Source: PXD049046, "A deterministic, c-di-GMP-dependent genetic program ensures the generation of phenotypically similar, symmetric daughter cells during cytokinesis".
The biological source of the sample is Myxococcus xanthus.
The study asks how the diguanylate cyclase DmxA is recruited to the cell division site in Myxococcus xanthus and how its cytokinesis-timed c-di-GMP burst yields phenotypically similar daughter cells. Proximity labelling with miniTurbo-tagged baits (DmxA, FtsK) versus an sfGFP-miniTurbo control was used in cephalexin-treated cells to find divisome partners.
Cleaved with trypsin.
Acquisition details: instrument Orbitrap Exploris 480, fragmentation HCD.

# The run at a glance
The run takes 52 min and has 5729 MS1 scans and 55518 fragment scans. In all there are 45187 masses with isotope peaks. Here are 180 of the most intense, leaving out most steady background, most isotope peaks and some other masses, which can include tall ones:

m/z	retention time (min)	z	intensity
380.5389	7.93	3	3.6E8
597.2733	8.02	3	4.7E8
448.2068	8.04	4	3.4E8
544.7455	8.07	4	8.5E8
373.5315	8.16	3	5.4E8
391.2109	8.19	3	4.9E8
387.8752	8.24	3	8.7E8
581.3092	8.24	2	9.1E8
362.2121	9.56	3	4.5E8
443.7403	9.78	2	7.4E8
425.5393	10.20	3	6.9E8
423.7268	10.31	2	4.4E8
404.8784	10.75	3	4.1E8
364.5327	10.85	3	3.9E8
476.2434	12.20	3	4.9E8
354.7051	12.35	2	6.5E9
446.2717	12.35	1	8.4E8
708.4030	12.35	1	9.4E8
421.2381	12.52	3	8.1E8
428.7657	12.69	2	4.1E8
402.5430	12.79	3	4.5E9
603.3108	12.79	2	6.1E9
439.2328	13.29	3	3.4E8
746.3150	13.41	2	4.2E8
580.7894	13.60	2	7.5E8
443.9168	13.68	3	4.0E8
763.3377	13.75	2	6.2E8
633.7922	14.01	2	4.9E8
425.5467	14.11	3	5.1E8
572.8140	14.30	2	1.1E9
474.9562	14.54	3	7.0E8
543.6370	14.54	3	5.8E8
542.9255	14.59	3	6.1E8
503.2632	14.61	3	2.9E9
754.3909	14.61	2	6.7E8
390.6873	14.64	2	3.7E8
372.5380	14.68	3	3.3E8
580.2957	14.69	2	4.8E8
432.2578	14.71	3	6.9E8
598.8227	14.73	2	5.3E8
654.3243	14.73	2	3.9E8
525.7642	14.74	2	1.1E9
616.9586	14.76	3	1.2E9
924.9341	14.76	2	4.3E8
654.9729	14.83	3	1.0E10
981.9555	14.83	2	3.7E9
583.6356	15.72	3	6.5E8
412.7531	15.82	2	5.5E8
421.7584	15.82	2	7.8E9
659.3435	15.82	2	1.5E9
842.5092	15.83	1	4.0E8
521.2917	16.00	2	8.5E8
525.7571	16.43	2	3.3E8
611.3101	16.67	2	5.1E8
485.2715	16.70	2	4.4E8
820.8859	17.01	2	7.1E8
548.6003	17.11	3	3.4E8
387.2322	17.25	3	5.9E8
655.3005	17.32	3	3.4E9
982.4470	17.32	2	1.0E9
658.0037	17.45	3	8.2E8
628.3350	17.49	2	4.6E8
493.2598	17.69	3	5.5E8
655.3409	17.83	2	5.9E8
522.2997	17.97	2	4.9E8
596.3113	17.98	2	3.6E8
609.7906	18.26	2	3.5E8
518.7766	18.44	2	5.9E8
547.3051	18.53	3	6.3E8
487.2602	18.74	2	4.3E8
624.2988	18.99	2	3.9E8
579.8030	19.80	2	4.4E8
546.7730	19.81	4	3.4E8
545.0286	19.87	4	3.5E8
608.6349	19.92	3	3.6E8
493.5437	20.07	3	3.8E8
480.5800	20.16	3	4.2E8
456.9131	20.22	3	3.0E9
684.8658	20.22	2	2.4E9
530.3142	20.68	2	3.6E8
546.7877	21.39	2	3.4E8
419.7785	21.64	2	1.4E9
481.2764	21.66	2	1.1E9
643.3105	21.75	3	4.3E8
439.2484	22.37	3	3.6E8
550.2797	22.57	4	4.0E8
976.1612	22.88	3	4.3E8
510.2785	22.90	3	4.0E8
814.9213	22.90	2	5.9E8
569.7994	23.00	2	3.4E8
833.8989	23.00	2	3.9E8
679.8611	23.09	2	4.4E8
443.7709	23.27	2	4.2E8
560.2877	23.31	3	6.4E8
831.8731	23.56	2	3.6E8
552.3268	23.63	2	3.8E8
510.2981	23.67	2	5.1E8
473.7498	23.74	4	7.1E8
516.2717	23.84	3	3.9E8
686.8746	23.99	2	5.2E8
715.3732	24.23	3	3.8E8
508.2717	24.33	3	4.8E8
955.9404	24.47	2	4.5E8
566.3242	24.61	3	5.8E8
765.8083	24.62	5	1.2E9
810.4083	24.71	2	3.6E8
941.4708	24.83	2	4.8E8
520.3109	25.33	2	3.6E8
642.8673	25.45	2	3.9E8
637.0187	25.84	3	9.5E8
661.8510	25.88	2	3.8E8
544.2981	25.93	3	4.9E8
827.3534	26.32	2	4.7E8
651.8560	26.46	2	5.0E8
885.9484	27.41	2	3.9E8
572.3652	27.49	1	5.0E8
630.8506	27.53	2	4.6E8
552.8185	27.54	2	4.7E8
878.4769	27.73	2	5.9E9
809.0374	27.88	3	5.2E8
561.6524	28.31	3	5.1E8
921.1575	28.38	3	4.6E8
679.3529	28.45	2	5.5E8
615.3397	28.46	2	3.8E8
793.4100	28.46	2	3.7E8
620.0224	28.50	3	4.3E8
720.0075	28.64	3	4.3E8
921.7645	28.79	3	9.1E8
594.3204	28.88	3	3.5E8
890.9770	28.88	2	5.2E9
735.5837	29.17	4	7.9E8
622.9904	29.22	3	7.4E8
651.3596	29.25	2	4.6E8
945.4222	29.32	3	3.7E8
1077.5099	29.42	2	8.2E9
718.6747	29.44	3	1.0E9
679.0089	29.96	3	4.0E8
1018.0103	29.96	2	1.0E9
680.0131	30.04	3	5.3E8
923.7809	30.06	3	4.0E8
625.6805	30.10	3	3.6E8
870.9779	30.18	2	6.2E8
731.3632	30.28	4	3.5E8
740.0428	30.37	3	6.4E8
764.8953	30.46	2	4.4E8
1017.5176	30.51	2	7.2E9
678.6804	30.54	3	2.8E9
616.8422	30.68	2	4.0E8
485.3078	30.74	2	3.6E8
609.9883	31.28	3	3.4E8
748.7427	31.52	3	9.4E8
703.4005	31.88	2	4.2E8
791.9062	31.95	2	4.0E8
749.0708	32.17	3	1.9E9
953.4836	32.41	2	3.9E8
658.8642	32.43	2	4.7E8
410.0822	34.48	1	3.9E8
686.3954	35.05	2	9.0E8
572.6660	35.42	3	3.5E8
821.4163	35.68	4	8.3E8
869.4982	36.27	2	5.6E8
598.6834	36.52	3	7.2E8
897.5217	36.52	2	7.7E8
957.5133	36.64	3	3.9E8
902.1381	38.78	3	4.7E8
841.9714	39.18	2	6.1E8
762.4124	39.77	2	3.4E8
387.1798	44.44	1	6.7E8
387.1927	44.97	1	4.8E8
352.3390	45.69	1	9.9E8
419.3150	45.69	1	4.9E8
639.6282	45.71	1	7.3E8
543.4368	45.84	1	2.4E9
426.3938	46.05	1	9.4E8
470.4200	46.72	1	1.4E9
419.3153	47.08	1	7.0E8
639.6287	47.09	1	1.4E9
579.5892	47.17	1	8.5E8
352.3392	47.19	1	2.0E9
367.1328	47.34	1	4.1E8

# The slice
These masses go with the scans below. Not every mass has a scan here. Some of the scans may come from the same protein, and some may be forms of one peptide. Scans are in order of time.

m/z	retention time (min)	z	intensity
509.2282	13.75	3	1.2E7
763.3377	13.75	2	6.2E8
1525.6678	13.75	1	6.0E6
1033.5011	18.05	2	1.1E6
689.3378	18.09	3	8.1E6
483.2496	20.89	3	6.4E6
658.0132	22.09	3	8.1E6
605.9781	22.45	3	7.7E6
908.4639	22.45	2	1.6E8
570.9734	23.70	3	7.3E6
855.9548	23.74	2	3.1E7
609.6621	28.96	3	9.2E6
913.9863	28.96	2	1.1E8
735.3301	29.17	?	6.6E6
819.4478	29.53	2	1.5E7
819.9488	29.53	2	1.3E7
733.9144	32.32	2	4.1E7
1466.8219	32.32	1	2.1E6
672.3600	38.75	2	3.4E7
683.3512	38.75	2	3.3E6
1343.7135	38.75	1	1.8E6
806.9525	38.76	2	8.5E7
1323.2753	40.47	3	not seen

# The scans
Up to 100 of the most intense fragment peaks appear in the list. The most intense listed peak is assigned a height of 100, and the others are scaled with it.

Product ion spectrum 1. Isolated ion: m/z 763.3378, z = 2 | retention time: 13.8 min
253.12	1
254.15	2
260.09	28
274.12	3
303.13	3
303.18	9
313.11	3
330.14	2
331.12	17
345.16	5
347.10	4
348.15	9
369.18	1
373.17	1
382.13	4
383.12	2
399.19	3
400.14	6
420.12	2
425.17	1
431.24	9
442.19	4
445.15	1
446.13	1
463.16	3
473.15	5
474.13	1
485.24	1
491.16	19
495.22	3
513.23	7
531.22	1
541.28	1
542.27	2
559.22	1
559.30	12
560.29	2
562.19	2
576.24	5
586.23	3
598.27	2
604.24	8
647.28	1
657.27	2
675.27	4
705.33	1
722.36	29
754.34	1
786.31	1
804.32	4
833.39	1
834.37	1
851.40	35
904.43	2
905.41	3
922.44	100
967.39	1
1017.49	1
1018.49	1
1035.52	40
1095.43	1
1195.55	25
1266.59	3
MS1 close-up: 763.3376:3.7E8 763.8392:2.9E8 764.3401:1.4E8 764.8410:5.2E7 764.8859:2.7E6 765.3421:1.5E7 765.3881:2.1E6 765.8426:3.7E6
Peptide: SGDAC[+57.0215]IAEYQQAGR - 0.99
From: Bifunctional ligase/repressor BirA (birA, P06709, Escherichia coli), a common contaminant
Fragment matches: 260.09 = b_3; 274.12 = int(C[+57.0215]I); 303.13 = a_4; 303.18 = y_3; 313.11 = b_4-H2O; 331.12 = b_4; 345.16 = int(AC[+57.0215]I); 347.10 = int(DAC[+57.0215]); 431.24 = y_4; 463.16 = a_5; 473.15 = b_5-H2O; 491.16 = b_5; 542.27 = y_5-NH3; 559.30 = y_5; 576.24 = a_6; 586.23 = b_6-H2O; 598.27 = y_10++; 604.24 = b_6; 647.28 = a_7; 657.27 = b_7-H2O; 675.27 = b_7; 705.33 = y_6-NH3; 722.36 = y_6; 754.34 = prec-H2O++; 786.31 = b_8-H2O; 804.32 = b_8; 833.39 = y_7-H2O; 834.37 = y_7-NH3; 851.40 = y_7; 904.43 = y_8-H2O; 905.41 = y_8-NH3; 922.44 = y_8; 967.39 = b_9; 1018.49 = y_9-NH3; 1035.52 = y_9; 1095.43 = b_10; 1195.55 = y_10; 1266.59 = y_11

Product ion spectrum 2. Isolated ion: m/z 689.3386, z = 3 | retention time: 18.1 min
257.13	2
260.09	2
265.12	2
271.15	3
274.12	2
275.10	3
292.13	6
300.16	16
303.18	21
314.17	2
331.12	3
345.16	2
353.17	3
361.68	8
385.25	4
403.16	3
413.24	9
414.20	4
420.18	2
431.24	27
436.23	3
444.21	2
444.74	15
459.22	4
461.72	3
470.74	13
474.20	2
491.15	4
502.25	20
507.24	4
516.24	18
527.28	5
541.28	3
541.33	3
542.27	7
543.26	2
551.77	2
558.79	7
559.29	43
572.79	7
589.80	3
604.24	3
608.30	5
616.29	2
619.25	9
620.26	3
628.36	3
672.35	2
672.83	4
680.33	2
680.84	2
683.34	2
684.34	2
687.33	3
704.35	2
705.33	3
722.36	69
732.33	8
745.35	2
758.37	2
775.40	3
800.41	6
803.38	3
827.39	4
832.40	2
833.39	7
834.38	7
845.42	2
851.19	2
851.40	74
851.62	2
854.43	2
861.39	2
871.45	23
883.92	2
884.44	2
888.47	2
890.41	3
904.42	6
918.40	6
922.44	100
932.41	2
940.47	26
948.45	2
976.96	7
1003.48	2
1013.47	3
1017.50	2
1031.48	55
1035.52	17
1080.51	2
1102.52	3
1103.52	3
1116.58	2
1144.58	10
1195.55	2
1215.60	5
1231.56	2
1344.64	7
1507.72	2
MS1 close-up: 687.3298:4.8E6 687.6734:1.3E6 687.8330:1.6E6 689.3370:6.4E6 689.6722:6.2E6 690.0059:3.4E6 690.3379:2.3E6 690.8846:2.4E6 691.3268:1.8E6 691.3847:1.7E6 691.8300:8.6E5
Against scan 1, the neutral mass is about 540.33 Da heavier. Recurring here: scan 1's y_3, y_4, y_5, y_6, y_7, y_8, y_9 and y_10. Moved by the same mass: scan 1's b_3 to 800.41 (b_8 here), b_4 to 871.45 (b_9 here), b_5 to 1031.48 (b_10 here), b_6 to 1144.58 (b_11 here), b_7 to 1215.60 (b_12 here).
Peptide: IGELKSGDAC[+57.0215]IAEYQQAGR - 0.99
From: Bifunctional ligase/repressor BirA (birA, P06709, Escherichia coli), a common contaminant
Fragment matches: 257.13 = int(QQ); 260.09 = int(SGD); 274.12 = int(C[+57.0215]I); 292.13 = int(YQ); 300.16 = b_3; 303.18 = y_3; 314.17 = int(IAE); 331.12 = int(SGDA); 345.16 = int(AC[+57.0215]I); 353.17 = y_6-NH3++; 361.68 = y_6++; 385.25 = a_4; 413.24 = b_4; 420.18 = int(YQQ); 431.24 = y_4; 436.23 = b_9++; 461.72 = y_8++; 507.24 = b_10-H2O++; 516.24 = b_10++; 541.33 = b_5; 542.27 = y_5-NH3; 559.29 = y_5; 572.79 = b_11++; 608.30 = b_12++; 628.36 = b_6; 672.83 = b_13++; 705.33 = y_6-NH3; 722.36 = y_6; 745.35 = b_14-H2O++; 800.41 = b_8; 827.39 = y_15++; 833.39 = y_7-H2O; 834.38 = y_7-NH3; 851.40 = y_7; 854.43 = b_9-NH3; 871.45 = b_9; 883.92 = y_16++; 904.42 = y_8-H2O; 922.44 = y_8; 948.45 = y_17++; 976.96 = y_18++; 1013.47 = b_10-H2O; 1031.48 = b_10; 1035.52 = y_9; 1116.58 = a_11; 1144.58 = b_11; 1195.55 = y_10; 1215.60 = b_12; 1344.64 = b_13; 1507.72 = b_14

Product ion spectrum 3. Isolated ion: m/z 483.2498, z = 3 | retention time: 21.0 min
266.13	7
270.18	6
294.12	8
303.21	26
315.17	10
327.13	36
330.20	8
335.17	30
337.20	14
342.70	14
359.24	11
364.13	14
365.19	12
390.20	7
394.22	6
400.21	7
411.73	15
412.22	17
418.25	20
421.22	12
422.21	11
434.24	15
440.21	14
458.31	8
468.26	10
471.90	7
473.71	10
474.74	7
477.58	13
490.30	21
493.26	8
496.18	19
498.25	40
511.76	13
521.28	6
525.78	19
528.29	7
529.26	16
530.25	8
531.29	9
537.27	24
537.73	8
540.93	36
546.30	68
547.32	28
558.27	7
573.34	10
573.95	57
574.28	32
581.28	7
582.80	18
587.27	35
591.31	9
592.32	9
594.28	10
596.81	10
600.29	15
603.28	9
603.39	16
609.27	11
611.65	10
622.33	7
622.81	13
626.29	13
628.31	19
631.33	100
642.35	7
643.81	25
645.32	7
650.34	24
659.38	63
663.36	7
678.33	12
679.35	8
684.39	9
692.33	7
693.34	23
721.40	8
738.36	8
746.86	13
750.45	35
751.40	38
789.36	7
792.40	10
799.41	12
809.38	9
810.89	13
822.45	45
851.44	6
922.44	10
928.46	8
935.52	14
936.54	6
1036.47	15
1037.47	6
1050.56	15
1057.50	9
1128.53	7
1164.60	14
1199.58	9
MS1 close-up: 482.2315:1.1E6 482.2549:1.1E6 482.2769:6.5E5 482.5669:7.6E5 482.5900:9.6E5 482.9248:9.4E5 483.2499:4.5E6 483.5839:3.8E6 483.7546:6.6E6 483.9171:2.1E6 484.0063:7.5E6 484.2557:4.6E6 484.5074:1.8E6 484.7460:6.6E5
Peptide: WPNDLYLQDRK - 0.99
From: Bifunctional ligase/repressor BirA (birA, P06709, Escherichia coli), a common contaminant
Fragment matches: 266.13 = b_2-H2O; 303.21 = y_2; 327.13 = int(PND); 330.20 = y_5++; 411.73 = y_6++; 421.22 = y_10+++; 440.21 = int(PNDL); 468.26 = y_7++; 477.58 = prec-NH3+++; 496.18 = b_4-NH3; 525.78 = y_8++; 528.29 = y_4-H2O; 529.26 = y_4-NH3; 546.30 = y_4; 582.80 = y_9++; 603.28 = int(PNDLY); 609.27 = b_5-NH3; 622.33 = y_10-H2O++; 622.81 = y_10-NH3++; 626.29 = b_5; 631.33 = y_10++; 642.35 = y_5-NH3; 659.38 = y_5; 789.36 = b_6; 822.45 = y_6; 935.52 = y_7; 1050.56 = y_8; 1164.60 = y_9
Looks chimeric with: VIVGAHGVAAEEDHLVMGK (4+), giving 335.17 = y_3; 434.24 = y_4; 684.39 = y_6; 799.41 = y_7; 928.46 = y_8; 1057.50 = y_9; 1128.53 = y_10; 1199.58 = y_11

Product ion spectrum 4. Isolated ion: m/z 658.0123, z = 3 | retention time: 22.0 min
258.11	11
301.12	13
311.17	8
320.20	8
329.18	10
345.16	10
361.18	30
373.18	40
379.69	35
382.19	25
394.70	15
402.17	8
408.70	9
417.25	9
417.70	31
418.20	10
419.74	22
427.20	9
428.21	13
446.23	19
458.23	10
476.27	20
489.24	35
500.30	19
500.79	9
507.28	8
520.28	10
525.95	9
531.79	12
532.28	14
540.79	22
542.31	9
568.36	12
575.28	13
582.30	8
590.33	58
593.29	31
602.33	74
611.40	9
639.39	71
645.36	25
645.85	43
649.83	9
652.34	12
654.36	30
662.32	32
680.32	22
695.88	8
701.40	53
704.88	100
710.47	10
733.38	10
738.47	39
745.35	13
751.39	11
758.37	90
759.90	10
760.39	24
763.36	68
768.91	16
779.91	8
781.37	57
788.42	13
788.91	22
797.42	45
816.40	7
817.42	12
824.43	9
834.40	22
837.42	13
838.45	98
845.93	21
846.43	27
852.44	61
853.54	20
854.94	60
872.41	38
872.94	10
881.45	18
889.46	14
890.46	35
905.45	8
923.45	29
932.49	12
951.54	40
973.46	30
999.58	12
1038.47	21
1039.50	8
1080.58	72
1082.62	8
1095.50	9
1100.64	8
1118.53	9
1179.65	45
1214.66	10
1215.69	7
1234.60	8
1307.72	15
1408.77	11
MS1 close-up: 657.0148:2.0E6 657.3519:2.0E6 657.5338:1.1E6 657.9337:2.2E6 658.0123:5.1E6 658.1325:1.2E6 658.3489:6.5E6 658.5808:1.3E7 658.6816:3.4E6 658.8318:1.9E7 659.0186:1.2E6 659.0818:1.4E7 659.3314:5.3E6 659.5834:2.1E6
Peptide: RLLAGGAVNFTNPEDAQAK - 0.90
From: NifU family protein (MXAN_6021, Q1CZL7)
Fragment matches: 320.20 = b_7++; 329.18 = y_3-NH3; 379.69 = y_7++; 417.25 = y_4; 500.30 = b_10++; 532.28 = y_5; 542.31 = b_11-NH3++; 568.36 = b_6; 639.39 = b_7; 652.34 = prec-NH3+++; 710.47 = a_8; 738.47 = b_8; 758.37 = y_7; 872.41 = y_8; 973.46 = y_9; 999.58 = b_10; 1082.62 = b_11-H2O; 1100.64 = b_11; 1214.66 = b_12; 1234.60 = y_11
Looks chimeric with: KSETFSTAADGQTQVEIHVLQGER (4+), giving 489.24 = y_4; 602.33 = y_5; 701.40 = y_6; 781.37 = b_7; 838.45 = y_7; 923.45 = b_9; 951.54 = y_8; 1080.58 = y_9; 1095.50 = b_11; 1179.65 = y_10; 1307.72 = y_11; 1408.77 = y_12

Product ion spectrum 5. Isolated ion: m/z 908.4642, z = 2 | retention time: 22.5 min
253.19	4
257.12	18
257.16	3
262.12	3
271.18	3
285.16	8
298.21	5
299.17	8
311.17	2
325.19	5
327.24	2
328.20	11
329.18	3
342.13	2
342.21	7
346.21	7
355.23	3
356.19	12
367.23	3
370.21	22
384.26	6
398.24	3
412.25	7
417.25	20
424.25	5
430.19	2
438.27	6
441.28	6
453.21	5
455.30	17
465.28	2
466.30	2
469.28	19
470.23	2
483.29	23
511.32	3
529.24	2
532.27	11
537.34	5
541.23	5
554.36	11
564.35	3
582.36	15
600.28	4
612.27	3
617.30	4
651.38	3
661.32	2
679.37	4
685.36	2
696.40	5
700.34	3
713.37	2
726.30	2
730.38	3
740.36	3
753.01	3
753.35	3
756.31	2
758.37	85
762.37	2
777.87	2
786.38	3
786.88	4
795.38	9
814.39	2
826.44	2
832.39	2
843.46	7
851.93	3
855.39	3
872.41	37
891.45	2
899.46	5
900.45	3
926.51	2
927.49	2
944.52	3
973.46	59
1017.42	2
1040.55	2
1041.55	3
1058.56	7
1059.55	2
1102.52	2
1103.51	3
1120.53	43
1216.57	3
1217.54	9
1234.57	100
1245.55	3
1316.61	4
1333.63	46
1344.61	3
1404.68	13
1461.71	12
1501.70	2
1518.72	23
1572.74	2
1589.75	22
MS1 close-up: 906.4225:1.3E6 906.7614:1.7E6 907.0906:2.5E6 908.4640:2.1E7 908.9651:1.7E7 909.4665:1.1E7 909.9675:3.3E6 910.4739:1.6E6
Relative to scan 4, the neutral mass is about 156.10 Da lighter. Shared peaks include scan 4's y_4, y_5, y_7, y_8 and y_9. Shifted by that mass: scan 4's b_6 to 412.25 (b_5 here), b_7 to 483.29 (b_6 here), b_8 to 582.36 (b_7 here), b_10 to 843.46 (b_9 here), b_11 to 944.52 (b_10 here).
Peptide: LLAGGAVNFTNPEDAQAK - 0.99
From: NifU family protein (MXAN_6021, Q1CZL7)
Fragment matches: 257.12 = int(AGGA); 262.12 = int(NF); 285.16 = int(AVN); 298.21 = b_3; 299.17 = int(LAGG); 327.24 = a_4; 328.20 = y_3-H2O; 329.18 = y_3-NH3; 342.13 = int(PED); 346.21 = y_3; 355.23 = b_4; 384.26 = a_5; 412.25 = b_5; 417.25 = y_4; 455.30 = a_6; 465.28 = b_6-H2O; 483.29 = b_6; 532.27 = y_5; 541.23 = int(PEDAQ); 554.36 = a_7; 564.35 = b_7-H2O; 582.36 = b_7; 612.27 = int(PEDAQA); 661.32 = y_6; 679.37 = b_8-NH3; 696.40 = b_8; 740.36 = y_7-H2O; 758.37 = y_7; 786.38 = y_16-H2O++; 786.88 = y_16-NH3++; 795.38 = y_16++; 826.44 = b_9-NH3; 843.46 = b_9; 851.93 = y_17++; 855.39 = y_8-NH3; 872.41 = y_8; 899.46 = prec-H2O++; 926.51 = b_10-H2O; 927.49 = b_10-NH3; 944.52 = b_10; 973.46 = y_9; 1040.55 = b_11-H2O; 1058.56 = b_11; 1102.52 = y_10-H2O; 1103.51 = y_10-NH3; 1120.53 = y_10; 1217.54 = y_11-NH3; 1234.57 = y_11; 1316.61 = y_12-NH3; 1333.63 = y_12; 1404.68 = y_13; 1461.71 = y_14; 1501.70 = y_15-NH3; 1518.72 = y_15; 1589.75 = y_16

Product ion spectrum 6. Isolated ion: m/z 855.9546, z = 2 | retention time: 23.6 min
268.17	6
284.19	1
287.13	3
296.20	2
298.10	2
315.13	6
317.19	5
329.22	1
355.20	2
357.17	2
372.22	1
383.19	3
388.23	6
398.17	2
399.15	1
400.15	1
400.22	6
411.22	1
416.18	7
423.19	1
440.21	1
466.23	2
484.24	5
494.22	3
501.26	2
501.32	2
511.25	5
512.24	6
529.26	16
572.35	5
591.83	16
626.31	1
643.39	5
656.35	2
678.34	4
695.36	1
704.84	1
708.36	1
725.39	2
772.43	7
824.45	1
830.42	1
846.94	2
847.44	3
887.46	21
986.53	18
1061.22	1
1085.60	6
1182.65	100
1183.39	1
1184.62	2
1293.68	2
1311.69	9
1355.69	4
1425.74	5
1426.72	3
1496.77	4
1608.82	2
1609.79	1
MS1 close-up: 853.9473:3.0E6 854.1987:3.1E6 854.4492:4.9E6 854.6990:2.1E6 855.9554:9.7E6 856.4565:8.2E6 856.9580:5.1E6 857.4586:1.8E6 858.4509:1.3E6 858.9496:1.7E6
Peptide: LTANEPVVDEAALAAAR - 0.99
From: NifU family protein (MXAN_6021, Q1CZL7)
Fragment matches: 268.17 = b_3-H2O; 287.13 = int(TAN); 296.20 = int(PVV); 315.13 = int(ANE); 317.19 = y_3; 372.22 = a_4; 383.19 = b_4-NH3; 388.23 = y_4; 400.22 = b_4; 411.22 = int(PVVD); 416.18 = int(TANE); 440.21 = int(NEPV); 501.32 = y_5; 511.25 = b_5-H2O; 512.24 = b_5-NH3; 529.26 = b_5; 572.35 = y_6; 591.83 = y_12++; 626.31 = b_6; 643.39 = y_7; 656.35 = y_13++; 708.36 = b_7-NH3; 725.39 = b_7; 772.43 = y_8; 824.45 = b_8; 847.44 = prec-NH3++; 887.46 = y_9; 986.53 = y_10; 1085.60 = y_11; 1182.65 = y_12; 1293.68 = y_13-H2O; 1311.69 = y_13; 1425.74 = y_14; 1496.77 = y_15

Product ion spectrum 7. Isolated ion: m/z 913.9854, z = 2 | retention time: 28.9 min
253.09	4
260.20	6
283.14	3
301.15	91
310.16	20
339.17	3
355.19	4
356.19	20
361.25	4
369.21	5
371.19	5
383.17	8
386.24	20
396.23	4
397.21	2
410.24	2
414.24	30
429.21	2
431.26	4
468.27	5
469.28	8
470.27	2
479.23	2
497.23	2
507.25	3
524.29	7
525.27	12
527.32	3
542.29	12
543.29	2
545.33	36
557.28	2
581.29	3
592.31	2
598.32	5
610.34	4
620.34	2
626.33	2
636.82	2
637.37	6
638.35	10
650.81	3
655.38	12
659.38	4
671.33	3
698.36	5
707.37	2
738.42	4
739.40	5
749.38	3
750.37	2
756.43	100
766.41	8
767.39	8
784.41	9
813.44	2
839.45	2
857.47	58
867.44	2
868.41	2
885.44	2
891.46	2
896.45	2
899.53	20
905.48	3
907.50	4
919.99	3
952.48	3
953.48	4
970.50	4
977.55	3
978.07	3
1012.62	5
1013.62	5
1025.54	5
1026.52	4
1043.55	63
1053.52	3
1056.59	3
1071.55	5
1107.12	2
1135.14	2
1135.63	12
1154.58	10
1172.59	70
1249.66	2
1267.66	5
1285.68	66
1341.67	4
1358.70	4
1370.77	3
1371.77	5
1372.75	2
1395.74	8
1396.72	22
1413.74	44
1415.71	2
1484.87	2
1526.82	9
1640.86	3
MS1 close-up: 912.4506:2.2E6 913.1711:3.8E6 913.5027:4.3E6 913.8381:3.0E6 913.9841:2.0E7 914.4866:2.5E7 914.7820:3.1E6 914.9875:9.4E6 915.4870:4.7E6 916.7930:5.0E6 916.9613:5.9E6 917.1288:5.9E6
Peptide: SVNIQLEWTPNPSTLK - 0.99
From: NifU family protein (MXAN_6021, Q1CZL7)
Fragment matches: 260.20 = y_2; 283.14 = b_3-H2O; 301.15 = b_3; 356.19 = int(NIQ); 361.25 = y_3; 386.24 = a_4; 397.21 = b_4-NH3; 414.24 = b_4; 429.21 = int(LEW); 469.28 = int(NIQL); 497.23 = int(PNPST); 524.29 = b_5-H2O; 525.27 = b_5-NH3; 527.32 = y_5-H2O; 542.29 = b_5; 545.33 = y_5; 637.37 = b_6-H2O; 638.35 = b_6-NH3; 655.38 = b_6; 659.38 = y_6; 698.36 = y_12-H2O++; 707.37 = y_12++; 738.42 = y_7-H2O; 739.40 = y_7-NH3; 756.43 = y_7; 766.41 = b_7-H2O; 767.39 = b_7-NH3; 784.41 = b_7; 857.47 = y_8; 905.48 = prec-NH3++; 953.48 = b_8-NH3; 970.50 = b_8; 1025.54 = y_9-H2O; 1026.52 = y_9-NH3; 1043.55 = y_9; 1071.55 = b_9; 1154.58 = y_10-H2O; 1172.59 = y_10; 1267.66 = y_11-H2O; 1285.68 = y_11; 1396.72 = y_12-NH3; 1413.74 = y_12; 1526.82 = y_13; 1640.86 = y_14

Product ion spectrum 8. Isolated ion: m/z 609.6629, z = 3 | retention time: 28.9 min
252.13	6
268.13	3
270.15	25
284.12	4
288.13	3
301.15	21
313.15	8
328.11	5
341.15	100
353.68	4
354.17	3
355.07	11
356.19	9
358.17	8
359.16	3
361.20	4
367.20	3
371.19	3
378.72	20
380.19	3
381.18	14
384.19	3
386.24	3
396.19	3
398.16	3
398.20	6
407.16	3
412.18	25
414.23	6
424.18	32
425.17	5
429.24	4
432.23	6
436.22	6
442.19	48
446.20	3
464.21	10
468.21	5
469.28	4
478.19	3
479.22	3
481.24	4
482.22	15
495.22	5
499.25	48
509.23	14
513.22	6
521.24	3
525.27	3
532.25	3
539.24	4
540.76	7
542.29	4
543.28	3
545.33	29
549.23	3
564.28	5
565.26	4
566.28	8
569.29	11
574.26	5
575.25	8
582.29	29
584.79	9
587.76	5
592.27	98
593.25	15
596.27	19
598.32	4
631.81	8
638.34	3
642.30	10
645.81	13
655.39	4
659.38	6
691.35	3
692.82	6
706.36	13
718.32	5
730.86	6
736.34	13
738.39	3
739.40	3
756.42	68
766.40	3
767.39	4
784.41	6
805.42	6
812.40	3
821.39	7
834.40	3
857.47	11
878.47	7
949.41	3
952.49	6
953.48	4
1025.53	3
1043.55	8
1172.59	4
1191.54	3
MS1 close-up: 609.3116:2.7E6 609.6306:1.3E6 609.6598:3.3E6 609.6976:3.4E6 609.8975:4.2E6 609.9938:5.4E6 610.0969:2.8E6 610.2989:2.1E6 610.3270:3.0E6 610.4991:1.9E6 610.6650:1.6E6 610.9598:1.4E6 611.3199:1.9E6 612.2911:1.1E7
The same neutral mass as scan 7, in a different charge state and at about the same time. The peaks in common include scan 7's b_6, b_7, y_5, y_6, y_7, y_8, y_9 and y_10.
Peptide: SVNIQLEWTPNPSTLK - 0.90
From: NifU family protein (MXAN_6021, Q1CZL7)
Fragment matches: 284.12 = b_3-NH3; 301.15 = b_3; 313.15 = int(TPN); 356.19 = int(NIQ); 378.72 = y_7++; 386.24 = a_4; 396.19 = int(PNPS); 414.23 = b_4; 429.24 = y_8++; 525.27 = b_5-NH3; 542.29 = b_5; 545.33 = y_5; 638.34 = b_6-NH3; 655.39 = b_6; 659.38 = y_6; 739.40 = y_7-NH3; 756.42 = y_7; 766.40 = b_7-H2O; 767.39 = b_7-NH3; 784.41 = b_7; 857.47 = y_8; 952.49 = b_8-H2O; 953.48 = b_8-NH3; 1025.53 = y_9-H2O; 1043.55 = y_9; 1172.59 = y_10
Looks chimeric with: NKDFTDRDAQVLGLSTDSEFVHHAWR (5+), giving 358.17 = b_3; 361.20 = y_2; 432.23 = y_3; 569.29 = y_4; 706.36 = y_5; 805.42 = y_6; 1191.54 = b_10

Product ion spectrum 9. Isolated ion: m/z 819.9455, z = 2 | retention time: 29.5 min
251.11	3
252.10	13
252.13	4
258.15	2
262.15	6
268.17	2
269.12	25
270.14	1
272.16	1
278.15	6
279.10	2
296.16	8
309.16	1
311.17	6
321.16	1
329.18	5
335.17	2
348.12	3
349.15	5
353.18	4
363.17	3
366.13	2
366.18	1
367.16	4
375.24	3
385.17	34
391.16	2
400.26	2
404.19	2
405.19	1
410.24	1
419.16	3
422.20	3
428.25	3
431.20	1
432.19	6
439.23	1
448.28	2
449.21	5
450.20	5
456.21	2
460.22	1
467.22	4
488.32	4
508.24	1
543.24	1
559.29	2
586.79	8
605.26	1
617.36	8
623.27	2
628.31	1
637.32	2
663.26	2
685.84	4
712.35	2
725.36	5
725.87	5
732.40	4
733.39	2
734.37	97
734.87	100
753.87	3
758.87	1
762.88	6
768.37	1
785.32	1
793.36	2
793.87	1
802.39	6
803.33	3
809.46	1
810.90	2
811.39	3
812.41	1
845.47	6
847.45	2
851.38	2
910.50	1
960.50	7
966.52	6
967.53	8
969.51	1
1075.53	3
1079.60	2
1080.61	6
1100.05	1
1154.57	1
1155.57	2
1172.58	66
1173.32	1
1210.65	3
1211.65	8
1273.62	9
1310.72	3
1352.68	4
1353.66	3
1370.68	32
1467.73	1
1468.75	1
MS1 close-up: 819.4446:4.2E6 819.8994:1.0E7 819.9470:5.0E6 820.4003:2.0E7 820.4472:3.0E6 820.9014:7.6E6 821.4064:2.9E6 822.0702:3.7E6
Peptide: GVTAVMIGTN[+0.9840]FVTVTK - 0.35
From: NifU family protein (MXAN_6021, Q1CZL7), if the peptide is right
Fragment matches: 258.15 = b_3; 311.17 = b_4-H2O; 329.18 = b_4; 400.26 = a_5; 410.24 = b_5-H2O; 428.25 = b_5; 448.28 = y_4; 559.29 = b_6; 733.39 = y_14-NH3++; 809.46 = y_7; 910.50 = y_8; 967.53 = y_9; 1075.53 = b_11-NH3; 1080.61 = y_10; 1211.65 = y_11; 1310.72 = y_12

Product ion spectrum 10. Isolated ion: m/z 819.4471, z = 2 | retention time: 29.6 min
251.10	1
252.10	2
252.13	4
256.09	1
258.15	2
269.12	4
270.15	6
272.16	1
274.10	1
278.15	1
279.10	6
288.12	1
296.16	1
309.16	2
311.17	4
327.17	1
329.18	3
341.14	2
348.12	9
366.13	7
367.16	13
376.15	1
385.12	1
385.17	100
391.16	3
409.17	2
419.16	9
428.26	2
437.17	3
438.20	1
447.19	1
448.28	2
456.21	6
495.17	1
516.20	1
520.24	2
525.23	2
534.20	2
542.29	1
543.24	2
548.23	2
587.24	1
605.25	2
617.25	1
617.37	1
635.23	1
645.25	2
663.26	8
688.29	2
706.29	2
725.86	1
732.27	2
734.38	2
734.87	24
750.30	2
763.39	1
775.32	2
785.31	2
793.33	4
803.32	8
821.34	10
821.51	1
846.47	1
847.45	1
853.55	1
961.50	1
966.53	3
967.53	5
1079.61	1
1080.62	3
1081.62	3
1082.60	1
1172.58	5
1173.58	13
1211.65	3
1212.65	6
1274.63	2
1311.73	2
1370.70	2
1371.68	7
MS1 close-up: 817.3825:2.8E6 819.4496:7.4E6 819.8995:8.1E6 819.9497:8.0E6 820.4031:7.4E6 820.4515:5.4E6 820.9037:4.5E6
Peptide: GVTAVMIGTNFVTVTK - 0.90
From: NifU family protein (MXAN_6021, Q1CZL7)
Fragment matches: 258.15 = b_3; 311.17 = b_4-H2O; 329.18 = b_4; 428.26 = b_5; 448.28 = y_4; 966.53 = y_9; 1079.61 = y_10; 1173.58 = b_12-NH3; 1274.63 = b_13-NH3

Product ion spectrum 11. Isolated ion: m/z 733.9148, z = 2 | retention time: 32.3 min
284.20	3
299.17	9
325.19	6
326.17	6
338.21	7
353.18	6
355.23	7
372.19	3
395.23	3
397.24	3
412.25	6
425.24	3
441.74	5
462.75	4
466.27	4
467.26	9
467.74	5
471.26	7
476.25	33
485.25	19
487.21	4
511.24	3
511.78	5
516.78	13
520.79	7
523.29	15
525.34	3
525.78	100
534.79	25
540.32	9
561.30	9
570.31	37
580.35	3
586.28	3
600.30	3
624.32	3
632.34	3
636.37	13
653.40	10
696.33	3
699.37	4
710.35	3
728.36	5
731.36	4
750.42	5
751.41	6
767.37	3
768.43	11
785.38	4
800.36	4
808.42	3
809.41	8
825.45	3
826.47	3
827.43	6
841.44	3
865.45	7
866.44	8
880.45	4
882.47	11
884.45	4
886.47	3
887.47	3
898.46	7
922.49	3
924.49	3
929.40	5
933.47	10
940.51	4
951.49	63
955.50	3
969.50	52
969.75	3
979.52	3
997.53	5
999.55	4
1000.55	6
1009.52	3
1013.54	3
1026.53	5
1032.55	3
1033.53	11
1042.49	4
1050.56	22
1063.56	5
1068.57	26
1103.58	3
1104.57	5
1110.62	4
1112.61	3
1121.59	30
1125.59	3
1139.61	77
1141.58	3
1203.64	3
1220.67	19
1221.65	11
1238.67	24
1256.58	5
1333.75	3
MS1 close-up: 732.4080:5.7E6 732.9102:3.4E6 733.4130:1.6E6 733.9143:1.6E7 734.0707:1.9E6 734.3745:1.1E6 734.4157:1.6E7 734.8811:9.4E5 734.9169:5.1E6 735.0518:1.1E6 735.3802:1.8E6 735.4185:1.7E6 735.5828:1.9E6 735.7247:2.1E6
Peptide: QILGQLDGGSVAVLP - 0.99
From: Bifunctional ligase/repressor BirA (birA, P06709, Escherichia coli), a common contaminant
Fragment matches: 284.20 = int(ILG); 299.17 = int(LGQ); 338.21 = b_3-NH3; 355.23 = b_3; 395.23 = b_4-NH3; 412.25 = b_4; 523.29 = b_5-NH3; 540.32 = b_5; 636.37 = b_6-NH3; 653.40 = b_6; 750.42 = b_7-H2O; 751.41 = b_7-NH3; 768.43 = b_7; 808.42 = b_8-NH3; 825.45 = b_8; 882.47 = b_9; 951.49 = b_10-H2O; 969.50 = b_10; 1050.56 = b_11-H2O; 1068.57 = b_11; 1121.59 = b_12-H2O; 1139.61 = b_12; 1220.67 = b_13-H2O; 1221.65 = b_13-NH3; 1238.67 = b_13; 1333.75 = b_14-H2O

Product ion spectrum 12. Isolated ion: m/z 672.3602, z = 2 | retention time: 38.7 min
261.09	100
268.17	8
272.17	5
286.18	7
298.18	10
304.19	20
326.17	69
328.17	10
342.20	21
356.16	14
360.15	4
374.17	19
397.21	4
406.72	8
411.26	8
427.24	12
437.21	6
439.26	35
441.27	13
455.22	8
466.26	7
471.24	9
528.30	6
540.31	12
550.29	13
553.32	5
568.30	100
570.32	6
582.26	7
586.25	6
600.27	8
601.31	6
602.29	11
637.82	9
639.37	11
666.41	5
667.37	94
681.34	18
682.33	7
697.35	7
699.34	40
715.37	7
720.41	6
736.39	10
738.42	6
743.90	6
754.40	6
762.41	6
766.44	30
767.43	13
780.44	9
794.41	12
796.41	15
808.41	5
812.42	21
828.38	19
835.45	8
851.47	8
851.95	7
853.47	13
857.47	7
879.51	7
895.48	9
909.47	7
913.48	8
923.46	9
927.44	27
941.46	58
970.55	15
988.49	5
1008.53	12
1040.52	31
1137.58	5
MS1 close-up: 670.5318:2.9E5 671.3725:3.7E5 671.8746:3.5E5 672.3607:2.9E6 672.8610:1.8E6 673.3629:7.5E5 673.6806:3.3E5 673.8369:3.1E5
Peptide: EMIPEVLEVVSV - 0.99
From: NifU family protein (MXAN_6021, Q1CZL7)
Fragment matches: 261.09 = b_2; 286.18 = y_3-H2O; 304.19 = y_3; 326.17 = int(PEV); 342.20 = int(EVL); 356.16 = b_3-H2O; 374.17 = b_3; 439.26 = int(IPEV); 441.27 = int(VLEV); 568.30 = int(PEVLE); 582.26 = b_5-H2O; 600.27 = b_5; 667.37 = int(PEVLEV); 699.34 = b_6; 794.41 = b_7-H2O; 812.42 = b_7; 923.46 = b_8-H2O; 941.46 = b_8; 970.55 = y_9; 1040.52 = b_9

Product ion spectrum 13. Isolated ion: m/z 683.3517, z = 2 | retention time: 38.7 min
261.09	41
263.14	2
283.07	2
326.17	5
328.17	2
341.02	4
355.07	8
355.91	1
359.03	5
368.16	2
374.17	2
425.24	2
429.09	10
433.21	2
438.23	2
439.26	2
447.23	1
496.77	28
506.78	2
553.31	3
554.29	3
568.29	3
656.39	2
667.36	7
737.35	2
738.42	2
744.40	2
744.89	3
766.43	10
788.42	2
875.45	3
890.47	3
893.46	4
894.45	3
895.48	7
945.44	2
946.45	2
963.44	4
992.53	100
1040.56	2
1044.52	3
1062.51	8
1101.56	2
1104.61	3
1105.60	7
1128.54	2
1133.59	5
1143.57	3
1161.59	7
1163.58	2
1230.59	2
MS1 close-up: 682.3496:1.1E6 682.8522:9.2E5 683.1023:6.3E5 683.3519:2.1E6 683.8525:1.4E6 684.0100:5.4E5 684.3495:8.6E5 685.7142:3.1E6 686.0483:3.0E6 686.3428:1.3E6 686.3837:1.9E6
Against scan 12, this peptide measures about 21.98 Da heavier. Shared peaks include scan 12's b_2 and b_3. Shifted by that mass: scan 12's b_8 to 963.44, b_9 to 1062.51, y_9 to 992.53.
Peptide: EMIPEVLEVVSV and a sodium ion in place of a proton (+21.982 Da), position not fixed by the fragments - 0.90
From: NifU family protein (MXAN_6021, Q1CZL7)
Fragment matches: 261.09 = b_2; 326.17 = int(PEV); 374.17 = b_3; 439.26 = int(IPEV); 554.29 = y_5; 667.36 = y_6; 766.43 = y_7; 895.48 = y_8; 945.44 = b_8-H2O; 946.45 = b_8-H2O isotope; 963.44 = b_8; 992.53 = y_9; 1044.52 = b_9-H2O; 1062.51 = b_9; 1105.60 = y_10; 1133.59 = a_10; 1143.57 = b_10-H2O; 1161.59 = b_10; 1230.59 = b_11-H2O

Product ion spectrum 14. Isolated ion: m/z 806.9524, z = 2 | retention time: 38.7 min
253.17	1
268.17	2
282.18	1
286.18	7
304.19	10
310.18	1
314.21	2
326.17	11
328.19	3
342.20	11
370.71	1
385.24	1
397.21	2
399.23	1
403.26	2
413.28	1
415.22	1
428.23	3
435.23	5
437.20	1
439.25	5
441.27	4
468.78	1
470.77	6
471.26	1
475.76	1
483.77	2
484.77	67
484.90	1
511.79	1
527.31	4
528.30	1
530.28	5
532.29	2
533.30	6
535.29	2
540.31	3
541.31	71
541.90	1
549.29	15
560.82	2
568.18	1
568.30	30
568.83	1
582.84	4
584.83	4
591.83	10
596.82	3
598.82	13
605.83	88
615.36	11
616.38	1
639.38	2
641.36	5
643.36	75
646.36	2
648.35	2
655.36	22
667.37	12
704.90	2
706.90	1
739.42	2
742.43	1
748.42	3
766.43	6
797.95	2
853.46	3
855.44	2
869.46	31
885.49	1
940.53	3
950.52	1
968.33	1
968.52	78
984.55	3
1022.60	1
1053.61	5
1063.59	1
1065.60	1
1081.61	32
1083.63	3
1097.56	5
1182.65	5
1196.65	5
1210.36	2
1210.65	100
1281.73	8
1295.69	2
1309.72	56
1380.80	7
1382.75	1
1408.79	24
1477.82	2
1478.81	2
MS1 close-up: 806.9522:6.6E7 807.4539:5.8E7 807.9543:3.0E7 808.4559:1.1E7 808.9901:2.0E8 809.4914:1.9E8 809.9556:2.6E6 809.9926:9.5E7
Against scan 12, the neutral mass is about 269.18 Da heavier. Recurring here: that scan's y_3. Moved by the same mass: scan 12's b_2 to 530.28 (b_4 here), b_3 to 643.36 (b_5 here), b_5 to 869.46 (b_7 here), b_6 to 968.52 (b_8 here), b_7 to 1081.61 (b_9 here).
Peptide: LREMIPEVLEVVSV - 0.99
From: NifU family protein (MXAN_6021, Q1CZL7)
Fragment matches: 253.17 = b_2-NH3; 286.18 = y_3-H2O; 304.19 = y_3; 310.18 = int(EVV-H2O); 326.17 = int(PEV); 328.19 = int(EVV); 342.20 = int(EVL); 385.24 = y_4-H2O; 399.23 = b_3; 403.26 = y_4; 415.22 = int(EVVS); 435.23 = b_7++; 439.25 = int(IPEV); 441.27 = int(VLEV); 475.76 = b_8-H2O++; 484.77 = b_8++; 530.28 = b_4; 532.29 = y_5; 541.31 = b_9++; 568.30 = int(PEVLE); 596.82 = b_10-H2O++; 605.83 = b_10++; 615.36 = a_5; 643.36 = b_5; 646.36 = b_11-H2O++; 655.36 = b_11++; 667.37 = int(PEVLEV); 704.90 = b_12++; 748.42 = b_13++; 797.95 = prec-H2O++; 869.46 = b_7; 940.53 = a_8; 968.52 = b_8; 1053.61 = a_9; 1063.59 = b_9-H2O; 1081.61 = b_9; 1083.63 = y_10; 1182.65 = a_10; 1210.65 = b_10; 1281.73 = a_11; 1309.72 = b_11; 1380.80 = a_12; 1408.79 = b_12; 1477.82 = b_13-H2O; 1478.81 = b_13-H2O isotope

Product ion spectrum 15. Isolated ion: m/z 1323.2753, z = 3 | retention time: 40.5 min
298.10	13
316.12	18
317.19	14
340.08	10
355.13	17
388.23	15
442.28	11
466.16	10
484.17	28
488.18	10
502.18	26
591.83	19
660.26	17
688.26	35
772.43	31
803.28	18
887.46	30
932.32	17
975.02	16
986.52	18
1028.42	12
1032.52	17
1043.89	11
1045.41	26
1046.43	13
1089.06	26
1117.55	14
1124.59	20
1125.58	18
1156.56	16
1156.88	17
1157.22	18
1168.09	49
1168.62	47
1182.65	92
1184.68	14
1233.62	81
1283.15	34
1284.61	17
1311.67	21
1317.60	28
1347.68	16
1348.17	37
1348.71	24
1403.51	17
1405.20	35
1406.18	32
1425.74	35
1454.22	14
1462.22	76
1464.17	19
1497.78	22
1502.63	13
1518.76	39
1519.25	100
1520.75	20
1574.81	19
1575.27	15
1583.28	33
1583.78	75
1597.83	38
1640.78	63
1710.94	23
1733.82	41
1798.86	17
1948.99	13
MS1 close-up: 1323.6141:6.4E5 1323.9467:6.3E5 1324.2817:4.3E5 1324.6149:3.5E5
Against scan 6, this peptide measures about 2256.91 Da heavier. Shared peaks include scan 6's y_4, y_8, y_9, y_10, y_12, y_12++, y_13 and y_14.
Peptide: GEEGEWDELNDEVMSALDTHLTANEPVVDEAALAAAR - 0.99
From: NifU family protein (MXAN_6021, Q1CZL7)
Fragment matches: 298.10 = b_3-H2O; 316.12 = b_3; 317.19 = y_3; 355.13 = b_4-H2O; 388.23 = y_4; 484.17 = b_5-H2O; 488.18 = int(GEWD); 502.18 = b_5; 591.83 = y_12++; 688.26 = b_6; 772.43 = y_8; 803.28 = b_7; 887.46 = y_9; 932.32 = b_8; 975.02 = y_19++; 986.52 = y_10; 1032.52 = y_20++; 1045.41 = b_9; 1089.06 = y_21++; 1124.59 = y_22++; 1168.09 = y_23++; 1182.65 = y_12; 1233.62 = y_24++; 1283.15 = y_25++; 1311.67 = y_13; 1317.60 = prec-NH3+++; 1347.68 = y_26++; 1348.17 = y_26++ isotope; 1403.51 = b_12; 1405.20 = y_27++; 1425.74 = y_14; 1462.22 = y_28++; 1518.76 = y_29++; 1519.25 = y_29++ isotope; 1583.28 = y_30++; 1583.78 = y_30++ isotope; 1597.83 = y_16; 1640.78 = y_31++; 1733.82 = y_32++; 1948.99 = y_19

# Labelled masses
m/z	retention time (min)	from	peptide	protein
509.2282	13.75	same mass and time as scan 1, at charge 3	SGDAC[+57.0215]IAEYQQAGR	birA of Escherichia coli, a contaminant
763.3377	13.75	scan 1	SGDAC[+57.0215]IAEYQQAGR	birA of Escherichia coli, a contaminant
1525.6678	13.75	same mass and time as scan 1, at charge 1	SGDAC[+57.0215]IAEYQQAGR	birA of Escherichia coli, a contaminant
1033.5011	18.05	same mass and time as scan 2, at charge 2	IGELKSGDAC[+57.0215]IAEYQQAGR	birA of Escherichia coli, a contaminant
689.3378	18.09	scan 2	IGELKSGDAC[+57.0215]IAEYQQAGR	birA of Escherichia coli, a contaminant
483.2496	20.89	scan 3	WPNDLYLQDRK	birA of Escherichia coli, a contaminant
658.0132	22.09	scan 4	RLLAGGAVNFTNPEDAQAK	NifU family protein (Q1CZL7)
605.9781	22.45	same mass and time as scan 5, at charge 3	LLAGGAVNFTNPEDAQAK	NifU family protein (Q1CZL7)
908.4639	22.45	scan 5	LLAGGAVNFTNPEDAQAK	NifU family protein (Q1CZL7)
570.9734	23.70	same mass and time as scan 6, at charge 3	LTANEPVVDEAALAAAR	NifU family protein (Q1CZL7)
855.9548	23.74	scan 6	LTANEPVVDEAALAAAR	NifU family protein (Q1CZL7)
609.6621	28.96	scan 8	SVNIQLEWTPNPSTLK	NifU family protein (Q1CZL7)
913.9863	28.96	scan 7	SVNIQLEWTPNPSTLK	NifU family protein (Q1CZL7)
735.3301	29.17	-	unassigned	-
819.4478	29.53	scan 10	GVTAVMIGTNFVTVTK	NifU family protein (Q1CZL7)
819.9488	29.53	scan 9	GVTAVMIGTN[+0.9840]FVTVTK (only a guess)	NifU family protein (Q1CZL7), if the peptide is right
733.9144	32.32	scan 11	QILGQLDGGSVAVLP	birA of Escherichia coli, a contaminant
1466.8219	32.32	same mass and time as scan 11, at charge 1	QILGQLDGGSVAVLP	birA of Escherichia coli, a contaminant
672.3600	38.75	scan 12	EMIPEVLEVVSV	NifU family protein (Q1CZL7)
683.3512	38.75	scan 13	EMIPEVLEVVSV, carrying a sodium ion in place of a proton (+21.982 Da) at an undetermined site	NifU family protein (Q1CZL7)
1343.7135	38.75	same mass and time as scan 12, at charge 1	EMIPEVLEVVSV	NifU family protein (Q1CZL7)
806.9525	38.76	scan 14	LREMIPEVLEVVSV	NifU family protein (Q1CZL7)
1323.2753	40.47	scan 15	GEEGEWDELNDEVMSALDTHLTANEPVVDEAALAAAR	NifU family protein (Q1CZL7)

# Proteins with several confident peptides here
- Scans 1, 2, 3 and 11: 4 peptides of Bifunctional ligase/repressor BirA (birA, P06709, Escherichia coli), a common contaminant. These scans cover residues 71-85, 98-116 and 173-183 of its 321 residues.
- Scans 4, 5, 6, 7, 8, 10, 12, 13, 14 and 15: 8 peptides of NifU family protein (MXAN_6021, Q1CZL7). These scans cover residues 2-17, 23-41, 53-105 and 175-188 of its 188 residues. Scan 9 may belong here too.